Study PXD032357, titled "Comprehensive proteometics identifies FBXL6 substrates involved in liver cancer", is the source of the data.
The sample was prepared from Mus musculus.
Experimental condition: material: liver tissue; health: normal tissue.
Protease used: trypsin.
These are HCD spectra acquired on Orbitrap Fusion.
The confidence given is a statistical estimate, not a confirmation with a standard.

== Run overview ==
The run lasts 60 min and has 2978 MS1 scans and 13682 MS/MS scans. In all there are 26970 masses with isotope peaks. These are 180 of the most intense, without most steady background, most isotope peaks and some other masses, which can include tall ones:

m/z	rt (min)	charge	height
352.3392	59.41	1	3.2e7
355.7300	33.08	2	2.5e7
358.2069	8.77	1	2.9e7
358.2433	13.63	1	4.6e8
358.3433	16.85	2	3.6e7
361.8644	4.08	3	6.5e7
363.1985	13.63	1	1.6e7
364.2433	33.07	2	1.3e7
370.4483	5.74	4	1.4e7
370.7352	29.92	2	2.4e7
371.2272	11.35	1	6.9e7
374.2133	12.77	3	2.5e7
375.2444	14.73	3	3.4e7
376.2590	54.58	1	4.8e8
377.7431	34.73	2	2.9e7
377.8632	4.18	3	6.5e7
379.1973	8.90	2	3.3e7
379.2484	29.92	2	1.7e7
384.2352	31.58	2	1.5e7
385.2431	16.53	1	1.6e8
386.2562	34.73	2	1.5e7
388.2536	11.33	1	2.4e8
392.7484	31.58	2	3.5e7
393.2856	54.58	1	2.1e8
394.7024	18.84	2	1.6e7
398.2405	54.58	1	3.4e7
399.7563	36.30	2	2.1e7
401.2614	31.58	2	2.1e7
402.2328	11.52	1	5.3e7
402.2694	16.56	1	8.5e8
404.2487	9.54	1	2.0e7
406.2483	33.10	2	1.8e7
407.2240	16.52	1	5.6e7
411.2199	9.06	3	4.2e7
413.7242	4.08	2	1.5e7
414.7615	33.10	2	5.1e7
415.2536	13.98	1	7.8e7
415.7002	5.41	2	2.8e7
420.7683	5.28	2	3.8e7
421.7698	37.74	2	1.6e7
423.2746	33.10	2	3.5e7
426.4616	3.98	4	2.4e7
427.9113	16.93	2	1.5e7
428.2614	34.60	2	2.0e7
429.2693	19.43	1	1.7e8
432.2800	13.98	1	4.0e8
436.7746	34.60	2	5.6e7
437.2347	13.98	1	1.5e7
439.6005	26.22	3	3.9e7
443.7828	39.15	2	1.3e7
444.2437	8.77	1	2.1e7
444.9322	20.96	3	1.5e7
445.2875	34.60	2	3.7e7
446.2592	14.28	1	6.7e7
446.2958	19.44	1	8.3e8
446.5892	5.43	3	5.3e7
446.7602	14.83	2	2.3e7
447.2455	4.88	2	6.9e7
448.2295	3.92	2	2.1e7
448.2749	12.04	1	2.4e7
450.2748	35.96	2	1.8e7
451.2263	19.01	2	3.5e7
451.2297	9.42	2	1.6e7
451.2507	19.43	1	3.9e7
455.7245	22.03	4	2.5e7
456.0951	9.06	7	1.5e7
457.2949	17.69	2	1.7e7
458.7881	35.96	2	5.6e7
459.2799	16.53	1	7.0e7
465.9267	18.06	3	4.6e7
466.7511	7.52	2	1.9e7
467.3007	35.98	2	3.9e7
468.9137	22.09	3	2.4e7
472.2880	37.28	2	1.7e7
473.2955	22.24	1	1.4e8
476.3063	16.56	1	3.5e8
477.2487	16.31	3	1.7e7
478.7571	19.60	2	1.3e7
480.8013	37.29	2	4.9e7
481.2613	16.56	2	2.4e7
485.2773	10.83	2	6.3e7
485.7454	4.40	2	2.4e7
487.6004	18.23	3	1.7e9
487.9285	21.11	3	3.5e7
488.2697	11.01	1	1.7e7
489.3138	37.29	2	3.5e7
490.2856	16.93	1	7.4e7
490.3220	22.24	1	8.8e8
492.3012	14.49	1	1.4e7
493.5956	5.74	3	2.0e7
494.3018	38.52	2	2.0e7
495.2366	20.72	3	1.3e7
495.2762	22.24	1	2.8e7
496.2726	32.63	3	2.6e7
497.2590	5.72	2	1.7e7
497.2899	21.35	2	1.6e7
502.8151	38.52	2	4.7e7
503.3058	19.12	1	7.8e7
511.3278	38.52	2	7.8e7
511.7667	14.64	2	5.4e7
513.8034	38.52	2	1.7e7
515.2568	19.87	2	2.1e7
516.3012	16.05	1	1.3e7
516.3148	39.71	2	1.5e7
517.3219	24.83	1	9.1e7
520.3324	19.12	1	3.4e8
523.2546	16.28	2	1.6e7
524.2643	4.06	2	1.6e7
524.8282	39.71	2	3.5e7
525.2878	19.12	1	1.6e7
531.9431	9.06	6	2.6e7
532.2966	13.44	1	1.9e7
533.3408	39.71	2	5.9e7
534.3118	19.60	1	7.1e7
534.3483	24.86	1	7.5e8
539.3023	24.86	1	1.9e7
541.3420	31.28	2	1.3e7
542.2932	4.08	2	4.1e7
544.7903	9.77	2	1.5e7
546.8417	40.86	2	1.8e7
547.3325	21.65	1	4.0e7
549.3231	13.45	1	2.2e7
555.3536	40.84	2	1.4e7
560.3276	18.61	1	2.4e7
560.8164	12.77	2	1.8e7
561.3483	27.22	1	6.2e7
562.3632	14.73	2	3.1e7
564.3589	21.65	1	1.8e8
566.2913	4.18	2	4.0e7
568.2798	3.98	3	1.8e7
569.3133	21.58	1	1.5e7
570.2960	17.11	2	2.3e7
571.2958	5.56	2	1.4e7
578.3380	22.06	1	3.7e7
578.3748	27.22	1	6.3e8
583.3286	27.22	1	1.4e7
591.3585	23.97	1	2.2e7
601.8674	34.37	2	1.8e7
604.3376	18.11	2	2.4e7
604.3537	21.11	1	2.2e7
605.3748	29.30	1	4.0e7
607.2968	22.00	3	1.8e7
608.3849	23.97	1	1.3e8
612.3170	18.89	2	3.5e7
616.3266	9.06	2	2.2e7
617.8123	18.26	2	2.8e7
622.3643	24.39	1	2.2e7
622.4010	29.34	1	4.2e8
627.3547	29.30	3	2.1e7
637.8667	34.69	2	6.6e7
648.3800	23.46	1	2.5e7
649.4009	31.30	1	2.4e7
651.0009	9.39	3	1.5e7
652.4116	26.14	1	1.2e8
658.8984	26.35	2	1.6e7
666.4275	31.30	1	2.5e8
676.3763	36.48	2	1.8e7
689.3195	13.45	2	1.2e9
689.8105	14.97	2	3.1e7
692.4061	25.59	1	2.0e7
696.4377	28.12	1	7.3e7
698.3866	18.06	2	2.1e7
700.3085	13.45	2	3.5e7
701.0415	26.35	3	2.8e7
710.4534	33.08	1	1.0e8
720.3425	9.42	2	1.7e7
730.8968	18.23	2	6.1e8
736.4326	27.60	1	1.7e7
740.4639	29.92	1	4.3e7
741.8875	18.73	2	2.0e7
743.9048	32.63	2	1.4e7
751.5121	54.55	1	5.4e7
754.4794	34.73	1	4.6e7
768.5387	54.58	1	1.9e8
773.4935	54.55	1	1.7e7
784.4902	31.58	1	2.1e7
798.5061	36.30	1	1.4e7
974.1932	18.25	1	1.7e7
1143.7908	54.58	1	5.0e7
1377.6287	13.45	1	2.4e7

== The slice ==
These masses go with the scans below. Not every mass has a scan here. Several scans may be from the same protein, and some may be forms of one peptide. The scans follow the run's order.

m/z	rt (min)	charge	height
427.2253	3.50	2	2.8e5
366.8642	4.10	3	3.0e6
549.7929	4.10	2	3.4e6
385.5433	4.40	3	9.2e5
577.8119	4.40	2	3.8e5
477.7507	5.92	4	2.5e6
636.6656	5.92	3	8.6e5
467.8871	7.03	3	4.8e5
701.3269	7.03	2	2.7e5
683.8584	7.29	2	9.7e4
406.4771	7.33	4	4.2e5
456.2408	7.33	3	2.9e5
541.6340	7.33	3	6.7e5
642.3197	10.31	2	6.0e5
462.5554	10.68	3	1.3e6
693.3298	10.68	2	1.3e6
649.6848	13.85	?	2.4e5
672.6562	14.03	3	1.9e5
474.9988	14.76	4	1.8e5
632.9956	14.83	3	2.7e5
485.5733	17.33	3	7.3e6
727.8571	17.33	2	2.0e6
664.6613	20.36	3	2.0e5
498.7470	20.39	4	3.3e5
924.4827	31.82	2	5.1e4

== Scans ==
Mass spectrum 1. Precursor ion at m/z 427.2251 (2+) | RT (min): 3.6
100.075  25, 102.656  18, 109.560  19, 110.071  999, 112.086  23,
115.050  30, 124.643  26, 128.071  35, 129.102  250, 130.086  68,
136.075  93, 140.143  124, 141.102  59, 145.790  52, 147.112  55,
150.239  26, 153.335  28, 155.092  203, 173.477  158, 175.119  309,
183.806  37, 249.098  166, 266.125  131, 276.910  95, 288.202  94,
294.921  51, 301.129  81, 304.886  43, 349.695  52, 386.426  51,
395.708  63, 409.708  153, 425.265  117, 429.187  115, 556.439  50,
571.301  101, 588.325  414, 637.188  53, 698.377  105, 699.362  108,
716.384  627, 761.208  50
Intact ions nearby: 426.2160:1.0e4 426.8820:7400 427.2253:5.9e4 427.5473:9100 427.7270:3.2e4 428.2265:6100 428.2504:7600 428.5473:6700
Peptide: none found

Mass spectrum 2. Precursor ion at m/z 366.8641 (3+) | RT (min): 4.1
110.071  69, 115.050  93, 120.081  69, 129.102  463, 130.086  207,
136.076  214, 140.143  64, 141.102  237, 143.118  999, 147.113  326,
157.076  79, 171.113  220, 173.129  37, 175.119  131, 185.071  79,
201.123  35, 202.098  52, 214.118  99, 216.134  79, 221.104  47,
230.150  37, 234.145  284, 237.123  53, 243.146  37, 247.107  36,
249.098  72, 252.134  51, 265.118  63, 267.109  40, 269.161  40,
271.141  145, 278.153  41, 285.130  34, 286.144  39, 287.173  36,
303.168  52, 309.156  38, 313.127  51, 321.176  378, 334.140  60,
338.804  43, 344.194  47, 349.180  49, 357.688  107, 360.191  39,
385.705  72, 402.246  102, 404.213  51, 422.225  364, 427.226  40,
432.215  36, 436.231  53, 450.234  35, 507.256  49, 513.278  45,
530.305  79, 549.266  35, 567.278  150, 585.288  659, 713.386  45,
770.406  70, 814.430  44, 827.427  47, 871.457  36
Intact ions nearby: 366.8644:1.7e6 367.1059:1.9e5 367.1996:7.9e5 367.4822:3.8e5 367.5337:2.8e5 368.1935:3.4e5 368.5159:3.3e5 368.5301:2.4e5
Peptide: AVTK[+114.0429]YTSSK (confident)
Source protein: Histone H2B type 1-C/E/G (H2bc4, Q6ZWY9) (or a close relative)
Fragment matches: 143.118 -> a2; 585.288 -> y5; 129.102 -> y1-H2O; 321.176 -> y3; 422.225 -> y4; 147.113 -> y1; 234.145 -> y2; 171.113 -> b2; 136.076 -> imm Y; 130.086 -> y1-NH3; 567.278 -> y5-H2O; 216.134 -> y2-H2O; 265.118 -> YT internal; 237.123 -> YT-CO internal; 303.168 -> y3-H2O; 404.213 -> y4-H2O; 507.256 -> TK[+114.0429]Y internal; 344.194 -> TK[+114.0429] internal; 827.427 -> y6; 173.129 -> VT-CO internal; 247.107 -> YT-H2O internal; 201.123 -> VT internal

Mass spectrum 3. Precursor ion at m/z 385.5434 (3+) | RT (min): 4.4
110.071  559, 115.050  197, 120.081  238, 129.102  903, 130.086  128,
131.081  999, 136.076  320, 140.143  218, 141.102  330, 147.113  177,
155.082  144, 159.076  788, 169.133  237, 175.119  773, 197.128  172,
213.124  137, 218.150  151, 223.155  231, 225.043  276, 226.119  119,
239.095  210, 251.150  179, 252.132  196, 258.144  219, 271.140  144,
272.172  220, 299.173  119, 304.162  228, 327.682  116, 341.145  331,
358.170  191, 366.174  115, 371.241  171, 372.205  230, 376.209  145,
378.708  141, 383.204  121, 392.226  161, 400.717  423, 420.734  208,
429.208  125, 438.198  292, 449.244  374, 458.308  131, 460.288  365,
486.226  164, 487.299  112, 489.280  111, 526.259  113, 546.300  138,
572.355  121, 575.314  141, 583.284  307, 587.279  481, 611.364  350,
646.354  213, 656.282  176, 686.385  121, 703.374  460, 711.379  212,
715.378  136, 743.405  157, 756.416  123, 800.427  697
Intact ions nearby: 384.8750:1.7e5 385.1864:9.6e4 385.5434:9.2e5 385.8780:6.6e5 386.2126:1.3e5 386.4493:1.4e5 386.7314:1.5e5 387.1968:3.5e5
Peptide: VASPGPQEK[+114.0429]K (confident)
Source protein: Tetratricopeptide repeat protein 17 (Ttc17, E9PVB5)
Fragment matches: 129.102 -> y1-H2O; 800.427 -> y6; 400.717 -> y6(2+); 449.244 -> y7(2+); 372.205 -> y5(2+); 258.144 -> b3; 646.354 -> y4; 147.113 -> y1; 371.241 -> y2-H2O; 743.405 -> y5; 130.086 -> y1-NH3

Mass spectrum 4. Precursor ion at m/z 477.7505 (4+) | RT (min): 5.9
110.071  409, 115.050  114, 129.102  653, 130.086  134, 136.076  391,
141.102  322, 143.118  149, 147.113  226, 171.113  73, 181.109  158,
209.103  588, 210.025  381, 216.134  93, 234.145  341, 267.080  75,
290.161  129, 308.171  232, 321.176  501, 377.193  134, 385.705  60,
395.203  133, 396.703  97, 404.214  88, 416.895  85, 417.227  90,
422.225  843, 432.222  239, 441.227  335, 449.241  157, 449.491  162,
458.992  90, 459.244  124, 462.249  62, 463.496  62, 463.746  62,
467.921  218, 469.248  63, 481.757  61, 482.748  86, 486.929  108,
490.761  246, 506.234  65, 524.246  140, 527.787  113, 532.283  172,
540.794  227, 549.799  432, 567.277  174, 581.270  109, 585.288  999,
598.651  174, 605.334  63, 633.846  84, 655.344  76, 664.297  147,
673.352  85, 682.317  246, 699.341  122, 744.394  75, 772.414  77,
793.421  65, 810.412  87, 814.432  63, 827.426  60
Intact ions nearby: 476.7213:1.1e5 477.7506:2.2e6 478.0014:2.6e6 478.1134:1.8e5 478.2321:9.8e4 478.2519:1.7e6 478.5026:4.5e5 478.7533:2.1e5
Relative to scan 2, this peptide measures about 809.40 Da heavier. The peaks in common include scan 2's y1, y2, y3, y4, y5 and y6.
Peptide: HAVSEGTKAVTK[+114.0429]YTSSK (confident)
Source protein: Histone H2B type 1-C/E/G (H2bc4, Q6ZWY9) (or a close relative)
Fragment matches: 585.288 -> y5; 422.225 -> y4; 129.102 -> y1-H2O; 209.103 -> b2; 321.176 -> y3; 110.071 -> imm H; 136.076 -> imm Y; 234.145 -> y2; 441.227 -> b9(2+); 490.761 -> b10(2+); 682.317 -> b7; 432.222 -> b9-H2O(2+); 308.171 -> b3; 147.113 -> y1; 567.277 -> y5-H2O; 532.283 -> b11-H2O(2+); 181.109 -> a2; 143.118 -> AV-CO internal; 524.246 -> b5; 130.086 -> y1-NH3; 377.193 -> b4-H2O; 395.203 -> b4; 290.161 -> b3-H2O; 581.270 -> b6; 396.703 -> b8-H2O(2+); 216.134 -> y2-H2O; 404.214 -> y4-H2O; 810.412 -> b8; 171.113 -> AV internal; 506.234 -> b5-H2O; 462.249 -> y12(3+); 481.757 -> b10-H2O(2+); 827.426 -> y6

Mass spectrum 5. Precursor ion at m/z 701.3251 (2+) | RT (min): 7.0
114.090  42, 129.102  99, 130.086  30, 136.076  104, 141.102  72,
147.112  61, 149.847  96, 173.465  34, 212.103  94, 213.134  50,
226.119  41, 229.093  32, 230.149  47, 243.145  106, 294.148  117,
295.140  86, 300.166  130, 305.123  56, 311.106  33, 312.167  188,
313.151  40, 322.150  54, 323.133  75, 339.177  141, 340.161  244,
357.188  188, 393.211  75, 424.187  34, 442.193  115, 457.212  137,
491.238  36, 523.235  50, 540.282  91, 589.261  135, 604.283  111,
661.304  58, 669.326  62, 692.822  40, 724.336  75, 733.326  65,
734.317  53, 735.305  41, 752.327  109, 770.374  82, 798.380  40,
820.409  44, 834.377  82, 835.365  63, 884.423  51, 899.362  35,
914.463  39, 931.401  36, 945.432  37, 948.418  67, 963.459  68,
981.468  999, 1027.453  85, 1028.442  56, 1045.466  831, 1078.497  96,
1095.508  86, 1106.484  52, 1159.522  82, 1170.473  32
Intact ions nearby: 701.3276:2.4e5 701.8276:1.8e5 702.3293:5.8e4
Peptide: K[+114.0429]NPNTEFYM[+15.9949]K (confident)
Source protein: Cytochrome P450 2A4 (Cyp2a4, P15392) (or a close relative)
Fragment matches: 981.468 -> y8-CH4SO; 1045.466 -> y8; 340.161 -> b2-NH3; 357.188 -> b2; 339.177 -> b2-H2O; 457.212 -> y3; 589.261 -> PNTEF internal; 294.148 -> y2; 442.193 -> PNTE internal; 604.283 -> y4; 752.327 -> PNTEFY internal; 136.076 -> imm Y; 129.102 -> y1-H2O; 212.103 -> NP internal; 540.282 -> y4-CH4SO; 1095.508 -> y9-CH4SO; 295.140 -> PNT-H2O internal; 1027.453 -> y8-H2O; 1159.522 -> y9; 770.374 -> a6; 834.377 -> y6; 393.211 -> y3-CH4SO; 948.418 -> y7; 733.326 -> y5; 669.326 -> b5; 147.112 -> y1; 1028.442 -> y8-NH3; 523.235 -> y8(2+); 230.149 -> y2-CH4SO; 313.151 -> PNT internal; 692.822 -> parent-NH3(2+); 798.380 -> b6; 945.432 -> b7; 491.238 -> y8-CH4SO(2+); 931.401 -> y7-NH3; 311.106 -> YM[+15.9949] internal; 130.086 -> y1-NH3

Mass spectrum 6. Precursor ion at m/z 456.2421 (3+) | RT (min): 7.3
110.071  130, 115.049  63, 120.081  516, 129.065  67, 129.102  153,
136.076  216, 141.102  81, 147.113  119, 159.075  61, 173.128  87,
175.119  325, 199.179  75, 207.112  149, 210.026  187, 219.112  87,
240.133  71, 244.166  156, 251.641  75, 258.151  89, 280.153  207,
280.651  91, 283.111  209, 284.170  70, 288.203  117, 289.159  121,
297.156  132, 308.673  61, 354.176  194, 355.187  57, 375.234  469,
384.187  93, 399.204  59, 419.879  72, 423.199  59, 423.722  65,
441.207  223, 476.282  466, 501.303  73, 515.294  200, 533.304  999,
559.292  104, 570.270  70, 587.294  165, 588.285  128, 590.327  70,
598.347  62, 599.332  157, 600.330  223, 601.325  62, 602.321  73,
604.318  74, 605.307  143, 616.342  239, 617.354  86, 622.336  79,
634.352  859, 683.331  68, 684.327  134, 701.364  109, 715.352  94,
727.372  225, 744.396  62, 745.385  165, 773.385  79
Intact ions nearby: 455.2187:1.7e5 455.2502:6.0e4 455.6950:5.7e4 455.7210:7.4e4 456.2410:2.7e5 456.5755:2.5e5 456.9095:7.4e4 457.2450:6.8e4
Peptide: QK[+114.0429]SFQTGTSIR (confident)
Source protein: Protein transport protein Sec24A (Sec24a, Q3U2P1)
Fragment matches: 533.304 -> y5; 634.352 -> y6; 120.081 -> imm F; 375.234 -> y3; 476.282 -> y4; 175.119 -> y1; 616.342 -> y6-H2O; 441.207 -> b3-NH3; 515.294 -> y5-H2O; 354.176 -> b2-NH3; 587.294 -> b4-H2O; 745.385 -> y7-NH3; 605.307 -> b4; 288.203 -> y2; 715.352 -> b5-H2O; 258.151 -> y5-H2O(2+); 744.396 -> y7-H2O; 159.075 -> TG internal; 308.673 -> y6-H2O(2+)

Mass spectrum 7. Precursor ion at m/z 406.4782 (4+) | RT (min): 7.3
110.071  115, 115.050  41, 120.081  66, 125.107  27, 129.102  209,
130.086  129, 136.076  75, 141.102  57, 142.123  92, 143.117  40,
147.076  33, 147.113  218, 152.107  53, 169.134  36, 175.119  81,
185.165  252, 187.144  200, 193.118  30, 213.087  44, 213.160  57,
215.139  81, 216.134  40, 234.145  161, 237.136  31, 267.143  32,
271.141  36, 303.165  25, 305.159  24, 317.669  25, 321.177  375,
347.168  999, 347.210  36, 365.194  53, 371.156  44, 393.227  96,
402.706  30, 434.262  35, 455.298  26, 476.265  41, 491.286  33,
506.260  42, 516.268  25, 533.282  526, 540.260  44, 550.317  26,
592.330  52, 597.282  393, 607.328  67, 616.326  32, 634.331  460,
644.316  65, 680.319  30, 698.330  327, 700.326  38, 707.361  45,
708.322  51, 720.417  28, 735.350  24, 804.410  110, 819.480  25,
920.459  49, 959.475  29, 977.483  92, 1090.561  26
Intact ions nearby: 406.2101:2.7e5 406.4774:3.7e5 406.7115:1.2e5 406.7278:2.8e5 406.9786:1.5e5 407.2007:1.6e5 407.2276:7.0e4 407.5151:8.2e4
Peptide: VLK[+114.0429]QVHPDTGISSK (confident)
Source protein: Histone H2B type 1-C/E/G (H2bc4, Q6ZWY9) (or a close relative)
Fragment matches: 321.177 -> y3; 185.165 -> a2; 147.113 -> y1; 129.102 -> y1-H2O; 234.145 -> y2; 130.086 -> y1-NH3; 110.071 -> imm H; 804.410 -> y8; 607.328 -> K[+114.0429]QVH internal; 213.160 -> b2; 365.194 -> QVH internal; 592.330 -> y6; 707.361 -> y7; 371.156 -> PDTG internal; 216.134 -> y2-H2O; 434.262 -> y4; 491.286 -> y5; 237.136 -> y5-H2O(2+); 402.706 -> y8(2+); 455.298 -> b3; 303.165 -> y3-H2O; 819.480 -> b6

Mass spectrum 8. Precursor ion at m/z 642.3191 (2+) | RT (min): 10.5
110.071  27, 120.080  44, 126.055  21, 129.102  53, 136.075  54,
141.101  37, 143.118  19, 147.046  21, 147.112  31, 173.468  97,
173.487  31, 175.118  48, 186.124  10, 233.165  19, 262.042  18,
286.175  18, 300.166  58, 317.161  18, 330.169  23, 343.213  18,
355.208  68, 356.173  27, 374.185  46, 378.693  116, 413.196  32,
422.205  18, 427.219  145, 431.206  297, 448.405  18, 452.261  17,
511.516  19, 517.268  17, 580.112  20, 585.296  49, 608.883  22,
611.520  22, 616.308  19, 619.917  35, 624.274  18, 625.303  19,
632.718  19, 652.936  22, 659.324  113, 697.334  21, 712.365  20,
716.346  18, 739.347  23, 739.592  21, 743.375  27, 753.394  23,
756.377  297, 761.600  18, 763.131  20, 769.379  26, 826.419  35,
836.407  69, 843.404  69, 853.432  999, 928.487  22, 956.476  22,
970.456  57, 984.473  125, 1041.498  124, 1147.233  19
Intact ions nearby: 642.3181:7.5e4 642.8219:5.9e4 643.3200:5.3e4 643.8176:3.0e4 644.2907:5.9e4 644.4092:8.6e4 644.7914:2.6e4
Peptide: K[+114.0429]GMPPPSNWR (confident)
Source protein: Catenin delta-1 (Ctnnd1, P30999)
Fragment matches: 853.432 -> y7; 431.206 -> b3; 756.377 -> y6; 427.219 -> y7(2+); 984.473 -> y8; 1041.498 -> y9; 378.693 -> y6(2+); 659.324 -> y5; 836.407 -> y7-NH3; 300.166 -> b2; 175.118 -> y1; 413.196 -> b3-H2O; 739.347 -> y6-NH3; 330.169 -> y5(2+)

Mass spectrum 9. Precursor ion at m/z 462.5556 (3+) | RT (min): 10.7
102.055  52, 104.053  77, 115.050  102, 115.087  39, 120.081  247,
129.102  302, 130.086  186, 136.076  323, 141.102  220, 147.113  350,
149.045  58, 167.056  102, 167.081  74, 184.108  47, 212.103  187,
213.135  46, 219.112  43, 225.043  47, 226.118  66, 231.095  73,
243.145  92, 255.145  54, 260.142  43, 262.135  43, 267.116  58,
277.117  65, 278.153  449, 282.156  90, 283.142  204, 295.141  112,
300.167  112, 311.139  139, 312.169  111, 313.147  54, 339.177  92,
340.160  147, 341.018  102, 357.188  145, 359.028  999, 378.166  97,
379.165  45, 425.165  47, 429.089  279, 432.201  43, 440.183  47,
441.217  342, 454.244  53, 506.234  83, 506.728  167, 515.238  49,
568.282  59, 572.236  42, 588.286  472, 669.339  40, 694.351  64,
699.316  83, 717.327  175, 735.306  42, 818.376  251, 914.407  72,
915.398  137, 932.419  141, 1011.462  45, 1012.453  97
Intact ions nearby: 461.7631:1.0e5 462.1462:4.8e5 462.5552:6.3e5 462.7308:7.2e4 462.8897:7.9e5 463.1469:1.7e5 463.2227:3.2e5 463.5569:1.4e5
Relative to scan 5, this peptide measures about 15.99 Da lighter. Shared peaks include scan 5's b2 and y1. Moved by the same mass: that scan's y2 to 278.153, y3 to 441.217, y4 to 588.286, y5 to 717.327, y6 to 818.376.
Peptide: K[+114.0429]NPNTEFYMK (confident)
Source protein: Cytochrome P450 2A4 (Cyp2a4, P15392) (or a close relative)
Fragment matches: 588.286 -> y4; 278.153 -> y2; 147.113 -> y1; 441.217 -> y3; 136.076 -> imm Y; 129.102 -> y1-H2O; 818.376 -> y6; 120.081 -> imm F; 283.142 -> FY-CO internal; 212.103 -> NP internal; 130.086 -> y1-NH3; 717.327 -> y5; 506.728 -> y8-NH3(2+); 340.160 -> b2-NH3; 357.188 -> b2; 932.419 -> y7; 311.139 -> FY internal; 915.398 -> y7-NH3; 1012.453 -> y8-NH3; 378.166 -> TEF internal; 339.177 -> b2-H2O; 506.234 -> y8-H2O(2+); 699.316 -> y5-H2O; 104.053 -> imm M; 231.095 -> TE internal; 914.407 -> y7-H2O; 277.117 -> EF internal; 568.282 -> b4; 454.244 -> b3; 102.055 -> imm E; 515.238 -> y8(2+); 184.108 -> NP-CO internal; 440.183 -> EFY internal; 1011.462 -> y8-H2O; 260.142 -> y2-H2O; 219.112 -> b3-NH3(2+)

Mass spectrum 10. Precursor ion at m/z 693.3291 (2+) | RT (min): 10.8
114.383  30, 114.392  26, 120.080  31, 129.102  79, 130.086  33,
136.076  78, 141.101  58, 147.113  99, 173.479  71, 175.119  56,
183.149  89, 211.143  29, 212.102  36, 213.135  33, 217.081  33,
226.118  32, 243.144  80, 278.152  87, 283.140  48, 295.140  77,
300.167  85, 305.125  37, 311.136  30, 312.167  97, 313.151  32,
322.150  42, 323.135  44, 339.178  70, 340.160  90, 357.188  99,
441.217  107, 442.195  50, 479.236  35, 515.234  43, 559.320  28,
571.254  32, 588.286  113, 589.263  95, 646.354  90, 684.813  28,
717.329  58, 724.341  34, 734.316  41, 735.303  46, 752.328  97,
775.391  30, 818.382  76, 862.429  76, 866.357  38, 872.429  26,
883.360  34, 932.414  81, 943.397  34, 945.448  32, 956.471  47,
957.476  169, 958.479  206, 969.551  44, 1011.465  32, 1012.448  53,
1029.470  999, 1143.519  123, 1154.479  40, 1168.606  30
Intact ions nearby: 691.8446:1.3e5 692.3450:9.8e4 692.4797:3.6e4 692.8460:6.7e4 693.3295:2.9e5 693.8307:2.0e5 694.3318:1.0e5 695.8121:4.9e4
The same neutral mass as scan 9, in a different charge state and at about the same time. The peaks in common include scan 9's y1, y2, y3, y4, y5, y6, y7 and y8(2+).
Peptide: K[+114.0429]NPNTEFYMK (confident)
Source protein: Cytochrome P450 2A4 (Cyp2a4, P15392) (or a close relative)
Fragment matches: 1029.470 -> y8; 1143.519 -> y9; 588.286 -> y4; 441.217 -> y3; 357.188 -> b2; 147.113 -> y1; 752.328 -> PNTEFY internal; 589.263 -> PNTEF internal; 340.160 -> b2-NH3; 278.152 -> y2; 932.414 -> y7; 129.102 -> y1-H2O; 136.076 -> imm Y; 295.140 -> PNT-H2O internal; 818.382 -> y6; 339.178 -> b2-H2O; 717.329 -> y5; 1012.448 -> y8-NH3; 442.195 -> PNTE internal; 515.234 -> y8(2+); 212.102 -> NP internal; 130.086 -> y1-NH3; 1011.465 -> y8-H2O; 571.254 -> y4-NH3; 313.151 -> PNT internal; 945.448 -> b7; 120.080 -> imm F; 311.136 -> FY internal; 684.813 -> parent-NH3(2+)

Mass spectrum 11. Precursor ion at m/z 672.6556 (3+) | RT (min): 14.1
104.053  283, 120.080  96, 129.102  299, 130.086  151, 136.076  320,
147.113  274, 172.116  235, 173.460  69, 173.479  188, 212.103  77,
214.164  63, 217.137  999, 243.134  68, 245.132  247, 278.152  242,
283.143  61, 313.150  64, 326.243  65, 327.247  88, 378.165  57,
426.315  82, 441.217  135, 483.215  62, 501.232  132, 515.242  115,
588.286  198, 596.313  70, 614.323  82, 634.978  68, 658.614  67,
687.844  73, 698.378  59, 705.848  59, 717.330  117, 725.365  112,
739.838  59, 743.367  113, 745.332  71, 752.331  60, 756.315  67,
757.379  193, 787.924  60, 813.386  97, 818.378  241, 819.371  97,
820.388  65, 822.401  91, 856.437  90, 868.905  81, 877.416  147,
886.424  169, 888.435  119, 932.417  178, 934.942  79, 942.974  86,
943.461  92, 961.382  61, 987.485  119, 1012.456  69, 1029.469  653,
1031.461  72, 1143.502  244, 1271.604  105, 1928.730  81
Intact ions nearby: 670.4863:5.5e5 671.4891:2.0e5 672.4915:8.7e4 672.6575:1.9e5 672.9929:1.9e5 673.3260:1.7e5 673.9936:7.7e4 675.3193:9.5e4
Against scan 9, the neutral mass is about 630.30 Da heavier. Recurring here: that scan's y1, y2, y3, y4, y5, y6, y7 and y8(2+). Shifted by that mass: that scan's b2 to 987.485 (b7 here).
Peptide: MLEEK[+114.0429]KNPNTEFYMK (likely) or MLEEKK[+114.0429]NPNTEFYMK (unlikely)
Source protein: Cytochrome P450 2A4 (Cyp2a4, P15392) (or a close relative)
Fragment matches, taking the likeliest candidate: 217.137 -> a2; 1029.469 -> y8; 136.076 -> imm Y; 129.102 -> y1-H2O; 104.053 -> imm M; 147.113 -> y1; 245.132 -> b2; 1143.502 -> y9; 278.152 -> y2; 818.378 -> y6; 588.286 -> y4; 757.379 -> y11(2+); 932.417 -> y7; 886.424 -> y13(2+); 130.086 -> y1-NH3; 877.416 -> y13-H2O(2+); 441.217 -> y3; 501.232 -> EEK[+114.0429] internal; 987.485 -> b7; 717.330 -> y5; 515.242 -> y8(2+); 1271.604 -> y10; 813.386 -> y12-NH3(2+); 120.080 -> imm F; 856.437 -> b6-NH3; 942.974 -> y14(2+); 614.323 -> EK[+114.0429]KN internal; 212.103 -> NP internal; 1012.456 -> y8-NH3; 243.134 -> LE internal; 313.150 -> PNT internal; 752.331 -> PNTEFY internal; 705.848 -> b11-H2O(2+); 378.165 -> TEF internal

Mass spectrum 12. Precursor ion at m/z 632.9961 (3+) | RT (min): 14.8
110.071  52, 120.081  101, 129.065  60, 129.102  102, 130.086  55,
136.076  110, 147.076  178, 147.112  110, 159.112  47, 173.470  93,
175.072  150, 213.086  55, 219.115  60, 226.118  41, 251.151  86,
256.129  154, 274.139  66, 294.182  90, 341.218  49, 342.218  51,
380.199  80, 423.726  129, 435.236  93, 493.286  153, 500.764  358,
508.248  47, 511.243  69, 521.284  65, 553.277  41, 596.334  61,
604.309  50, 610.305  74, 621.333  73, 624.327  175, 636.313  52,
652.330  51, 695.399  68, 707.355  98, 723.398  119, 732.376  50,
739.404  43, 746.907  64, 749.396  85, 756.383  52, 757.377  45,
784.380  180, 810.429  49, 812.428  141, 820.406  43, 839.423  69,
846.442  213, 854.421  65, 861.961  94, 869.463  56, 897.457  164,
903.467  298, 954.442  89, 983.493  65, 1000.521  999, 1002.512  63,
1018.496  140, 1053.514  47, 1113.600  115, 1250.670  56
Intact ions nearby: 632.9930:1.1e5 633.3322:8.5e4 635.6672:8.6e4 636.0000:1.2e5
Peptide: SSVMK[+114.0429]HLPGPQQQAFK (confident)
Source protein: Cytochrome P450 2A4 (Cyp2a4, P15392) (or a close relative)
Fragment matches: 1000.521 -> y9; 500.764 -> y9(2+); 903.467 -> y8; 846.442 -> y7; 784.380 -> b6; 147.076 -> a2; 624.327 -> MK[+114.0429]HL internal; 897.457 -> b7; 256.129 -> b3-H2O; 493.286 -> y4; 175.072 -> b2; 812.428 -> y13(2+); 423.726 -> y7(2+); 1113.600 -> y10; 147.112 -> y1; 129.102 -> y1-H2O; 120.081 -> imm F; 861.961 -> y14(2+); 294.182 -> y2; 251.151 -> HL internal; 749.396 -> y6; 621.333 -> y5; 511.243 -> MK[+114.0429]H internal; 274.139 -> b3; 983.493 -> y9-NH3; 746.907 -> y12(2+); 869.463 -> a7; 1250.670 -> y11; 130.086 -> y1-NH3; 756.383 -> a6; 636.313 -> PGPQQQ internal; 110.071 -> imm H; 732.376 -> y6-NH3; 604.309 -> y5-NH3; 508.248 -> PGPQQ internal; 226.118 -> PQ internal; 553.277 -> PQQQA internal

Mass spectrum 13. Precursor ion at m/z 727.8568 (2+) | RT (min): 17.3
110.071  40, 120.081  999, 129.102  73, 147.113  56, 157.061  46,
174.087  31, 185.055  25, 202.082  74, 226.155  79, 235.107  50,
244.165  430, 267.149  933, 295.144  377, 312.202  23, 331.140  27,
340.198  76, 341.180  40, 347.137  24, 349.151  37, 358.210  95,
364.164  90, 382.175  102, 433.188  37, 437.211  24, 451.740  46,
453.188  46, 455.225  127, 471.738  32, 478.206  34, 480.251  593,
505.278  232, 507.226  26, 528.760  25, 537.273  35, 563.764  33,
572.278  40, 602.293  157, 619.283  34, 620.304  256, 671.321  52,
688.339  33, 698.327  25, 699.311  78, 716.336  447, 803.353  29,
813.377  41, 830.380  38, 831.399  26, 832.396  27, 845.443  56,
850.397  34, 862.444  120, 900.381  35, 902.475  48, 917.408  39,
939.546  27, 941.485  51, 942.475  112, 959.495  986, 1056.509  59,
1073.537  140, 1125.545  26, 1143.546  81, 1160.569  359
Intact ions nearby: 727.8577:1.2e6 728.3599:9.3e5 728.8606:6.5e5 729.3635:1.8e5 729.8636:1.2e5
Peptide: FFSNPK[+114.0429]DFNPK (confident)
Source protein: Cytochrome P450 2A4 (Cyp2a4, P15392) (or a close relative)
Fragment matches: 120.081 -> imm F; 959.495 -> y7; 267.149 -> a2; 480.251 -> y7(2+); 716.336 -> PK[+114.0429]DFN internal; 244.165 -> y2; 295.144 -> b2; 1160.569 -> y9; 620.304 -> y5; 505.278 -> y4; 602.293 -> y5-H2O; 1073.537 -> y8; 455.225 -> PK[+114.0429]D internal; 862.444 -> y6; 942.475 -> y7-NH3; 382.175 -> b3; 358.210 -> y3; 364.164 -> b3-H2O; 1143.546 -> y9-NH3; 226.155 -> y2-H2O; 340.198 -> y3-H2O; 202.082 -> SN internal; 129.102 -> y1-H2O; 1056.509 -> y8-NH3; 147.113 -> y1; 941.485 -> y7-H2O; 235.107 -> FS internal; 341.180 -> y3-NH3; 572.278 -> y9-NH3(2+); 349.151 -> FSN internal; 537.273 -> y8(2+); 619.283 -> K[+114.0429]DFN internal; 478.206 -> b4-H2O; 471.738 -> y7-NH3(2+); 174.087 -> SN-CO internal; 331.140 -> FSN-H2O internal; 528.760 -> y8-NH3(2+)

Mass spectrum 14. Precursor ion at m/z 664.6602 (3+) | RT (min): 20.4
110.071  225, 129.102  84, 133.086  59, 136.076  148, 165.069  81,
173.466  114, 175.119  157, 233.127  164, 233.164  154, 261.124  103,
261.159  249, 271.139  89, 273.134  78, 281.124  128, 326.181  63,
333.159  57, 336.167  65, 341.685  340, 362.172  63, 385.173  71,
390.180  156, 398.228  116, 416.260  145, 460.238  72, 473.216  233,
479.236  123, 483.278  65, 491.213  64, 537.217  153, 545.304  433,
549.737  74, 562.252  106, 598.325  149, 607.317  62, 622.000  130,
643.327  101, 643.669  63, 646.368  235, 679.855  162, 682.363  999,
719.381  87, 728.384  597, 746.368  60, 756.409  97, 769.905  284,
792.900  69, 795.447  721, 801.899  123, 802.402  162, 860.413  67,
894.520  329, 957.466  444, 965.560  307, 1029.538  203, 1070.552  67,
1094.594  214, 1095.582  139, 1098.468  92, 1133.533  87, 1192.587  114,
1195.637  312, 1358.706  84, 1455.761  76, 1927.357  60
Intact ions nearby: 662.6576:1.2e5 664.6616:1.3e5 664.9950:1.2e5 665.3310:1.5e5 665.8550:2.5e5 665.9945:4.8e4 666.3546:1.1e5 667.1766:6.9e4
Peptide: M[+15.9949]K[+114.0429]M[+15.9949]PYTEAVIHEIQR (confident)
Source protein: Cytochrome P450 2A4 (Cyp2a4, P15392) (or a close relative)
Fragment matches: 682.363 -> y5; 795.447 -> y6; 728.384 -> y12(2+); 545.304 -> y4; 341.685 -> y5(2+); 894.520 -> y7; 1195.637 -> y10; 965.560 -> y8; 769.905 -> y13-CH4SO(2+); 473.216 -> b3-CH4SO; 110.071 -> imm H; 1094.594 -> y9; 233.127 -> PY-CO internal; 802.402 -> y13(2+) 13C; 679.855 -> y11(2+); 175.119 -> y1; 390.180 -> b2; 537.217 -> b3; 598.325 -> y10(2+); 136.076 -> imm Y; 416.260 -> y3; 801.899 -> y13(2+); 398.228 -> y6(2+); 562.252 -> PYTEA internal; 261.124 -> PY internal; 643.327 -> parent-CH4SO(3+); 1098.468 -> b8; 1133.533 -> b9-CH4SO; 719.381 -> y12-H2O(2+); 1358.706 -> y11; 1455.761 -> y12; 549.737 -> b8(2+); 792.900 -> y13-H2O(2+); 483.278 -> y8(2+); 491.213 -> PYTE internal; 326.181 -> b2-CH4SO; 362.172 -> PYT internal

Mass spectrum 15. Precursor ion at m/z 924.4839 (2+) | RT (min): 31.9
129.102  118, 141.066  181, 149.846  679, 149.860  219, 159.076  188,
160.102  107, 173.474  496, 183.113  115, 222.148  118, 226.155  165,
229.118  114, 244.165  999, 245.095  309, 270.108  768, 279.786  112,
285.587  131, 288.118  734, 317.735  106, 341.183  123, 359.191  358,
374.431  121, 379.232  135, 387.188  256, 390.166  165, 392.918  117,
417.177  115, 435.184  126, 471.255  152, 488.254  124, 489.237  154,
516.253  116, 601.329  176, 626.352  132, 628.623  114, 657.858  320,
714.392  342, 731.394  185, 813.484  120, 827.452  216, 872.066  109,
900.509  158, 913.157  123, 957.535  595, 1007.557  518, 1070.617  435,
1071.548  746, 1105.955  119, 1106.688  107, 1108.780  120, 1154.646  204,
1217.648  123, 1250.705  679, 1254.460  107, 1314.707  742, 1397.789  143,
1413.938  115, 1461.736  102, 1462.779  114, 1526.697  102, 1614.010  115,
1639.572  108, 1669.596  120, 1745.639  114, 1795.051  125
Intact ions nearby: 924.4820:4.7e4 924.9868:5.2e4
Peptide: GTEVFPM[+15.9949]LGSVLK[+114.0429]DPK (confident)
Source protein: Cytochrome P450 2A4 (Cyp2a4, P15392) (or a close relative)
Fragment matches: 244.165 -> y2; 270.108 -> b3-H2O; 1314.707 -> y11; 288.118 -> b3; 1250.705 -> y11-CH4SO; 957.535 -> y8; 1070.617 -> y9; 359.191 -> y3; 657.858 -> y11(2+); 245.095 -> PM[+15.9949] internal; 387.188 -> b4; 159.076 -> b2; 731.394 -> y12(2+); 141.066 -> b2-H2O; 601.329 -> y4; 226.155 -> y2-H2O; 900.509 -> y7; 471.255 -> LK[+114.0429]D internal; 1217.648 -> y10; 341.183 -> y3-H2O; 813.484 -> y6; 129.102 -> y1-H2O; 516.253 -> b5-H2O; 229.118 -> EV internal

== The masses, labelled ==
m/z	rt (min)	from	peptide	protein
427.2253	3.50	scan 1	unlabelled	-
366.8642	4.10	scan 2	AVTK[+114.0429]YTSSK	H2bc4 (or a close relative)
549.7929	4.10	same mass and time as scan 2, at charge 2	AVTK[+114.0429]YTSSK	H2bc4 (or a close relative)
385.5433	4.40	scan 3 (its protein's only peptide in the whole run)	VASPGPQEK[+114.0429]K	Ttc17 (rests on one peptide)
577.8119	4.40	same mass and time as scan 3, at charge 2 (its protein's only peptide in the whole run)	VASPGPQEK[+114.0429]K	Ttc17 (rests on one peptide)
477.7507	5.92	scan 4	HAVSEGTKAVTK[+114.0429]YTSSK	H2bc4 (or a close relative)
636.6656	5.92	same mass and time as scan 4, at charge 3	HAVSEGTKAVTK[+114.0429]YTSSK	H2bc4 (or a close relative)
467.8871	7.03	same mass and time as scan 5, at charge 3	K[+114.0429]NPNTEFYM[+15.9949]K	Cyp2a4 (or a close relative)
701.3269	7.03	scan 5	K[+114.0429]NPNTEFYM[+15.9949]K	Cyp2a4 (or a close relative)
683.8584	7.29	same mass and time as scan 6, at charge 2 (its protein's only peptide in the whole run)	QK[+114.0429]SFQTGTSIR	Sec24a (rests on one peptide)
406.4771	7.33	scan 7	VLK[+114.0429]QVHPDTGISSK	H2bc4 (or a close relative)
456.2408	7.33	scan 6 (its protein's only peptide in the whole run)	QK[+114.0429]SFQTGTSIR	Sec24a (rests on one peptide)
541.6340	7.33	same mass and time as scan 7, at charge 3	VLK[+114.0429]QVHPDTGISSK	H2bc4 (or a close relative)
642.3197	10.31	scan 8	K[+114.0429]GMPPPSNWR	Ctnnd1
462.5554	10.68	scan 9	K[+114.0429]NPNTEFYMK	Cyp2a4 (or a close relative)
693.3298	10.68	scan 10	K[+114.0429]NPNTEFYMK	Cyp2a4 (or a close relative)
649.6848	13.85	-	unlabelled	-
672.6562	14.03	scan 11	MLEEK[+114.0429]KNPNTEFYMK (site uncertain)	Cyp2a4 (or a close relative)
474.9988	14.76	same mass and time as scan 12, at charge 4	SSVMK[+114.0429]HLPGPQQQAFK	Cyp2a4 (or a close relative)
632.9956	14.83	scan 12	SSVMK[+114.0429]HLPGPQQQAFK	Cyp2a4 (or a close relative)
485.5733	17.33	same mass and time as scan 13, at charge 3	FFSNPK[+114.0429]DFNPK	Cyp2a4 (or a close relative)
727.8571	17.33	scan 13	FFSNPK[+114.0429]DFNPK	Cyp2a4 (or a close relative)
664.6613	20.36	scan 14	M[+15.9949]K[+114.0429]M[+15.9949]PYTEAVIHEIQR	Cyp2a4 (or a close relative)
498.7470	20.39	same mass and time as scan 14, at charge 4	M[+15.9949]K[+114.0429]M[+15.9949]PYTEAVIHEIQR	Cyp2a4 (or a close relative)
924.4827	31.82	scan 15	GTEVFPM[+15.9949]LGSVLK[+114.0429]DPK	Cyp2a4 (or a close relative)

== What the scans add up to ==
- Scans 2, 4 and 7: 3 peptides of Histone H2B type 1-C/E/G (H2bc4, Q6ZWY9). These scans cover residues 45-58 and 110-126 of its 126 residues. Each could also come from a close relative.
- Scans 5, 9, 10, 11, 12, 13, 14 and 15: 6 peptides of Cytochrome P450 2A4 (Cyp2a4, P15392). These scans cover residues 224-239, 275-289, 347-361 and 388-414 of its 494 residues. Each could also come from a close relative.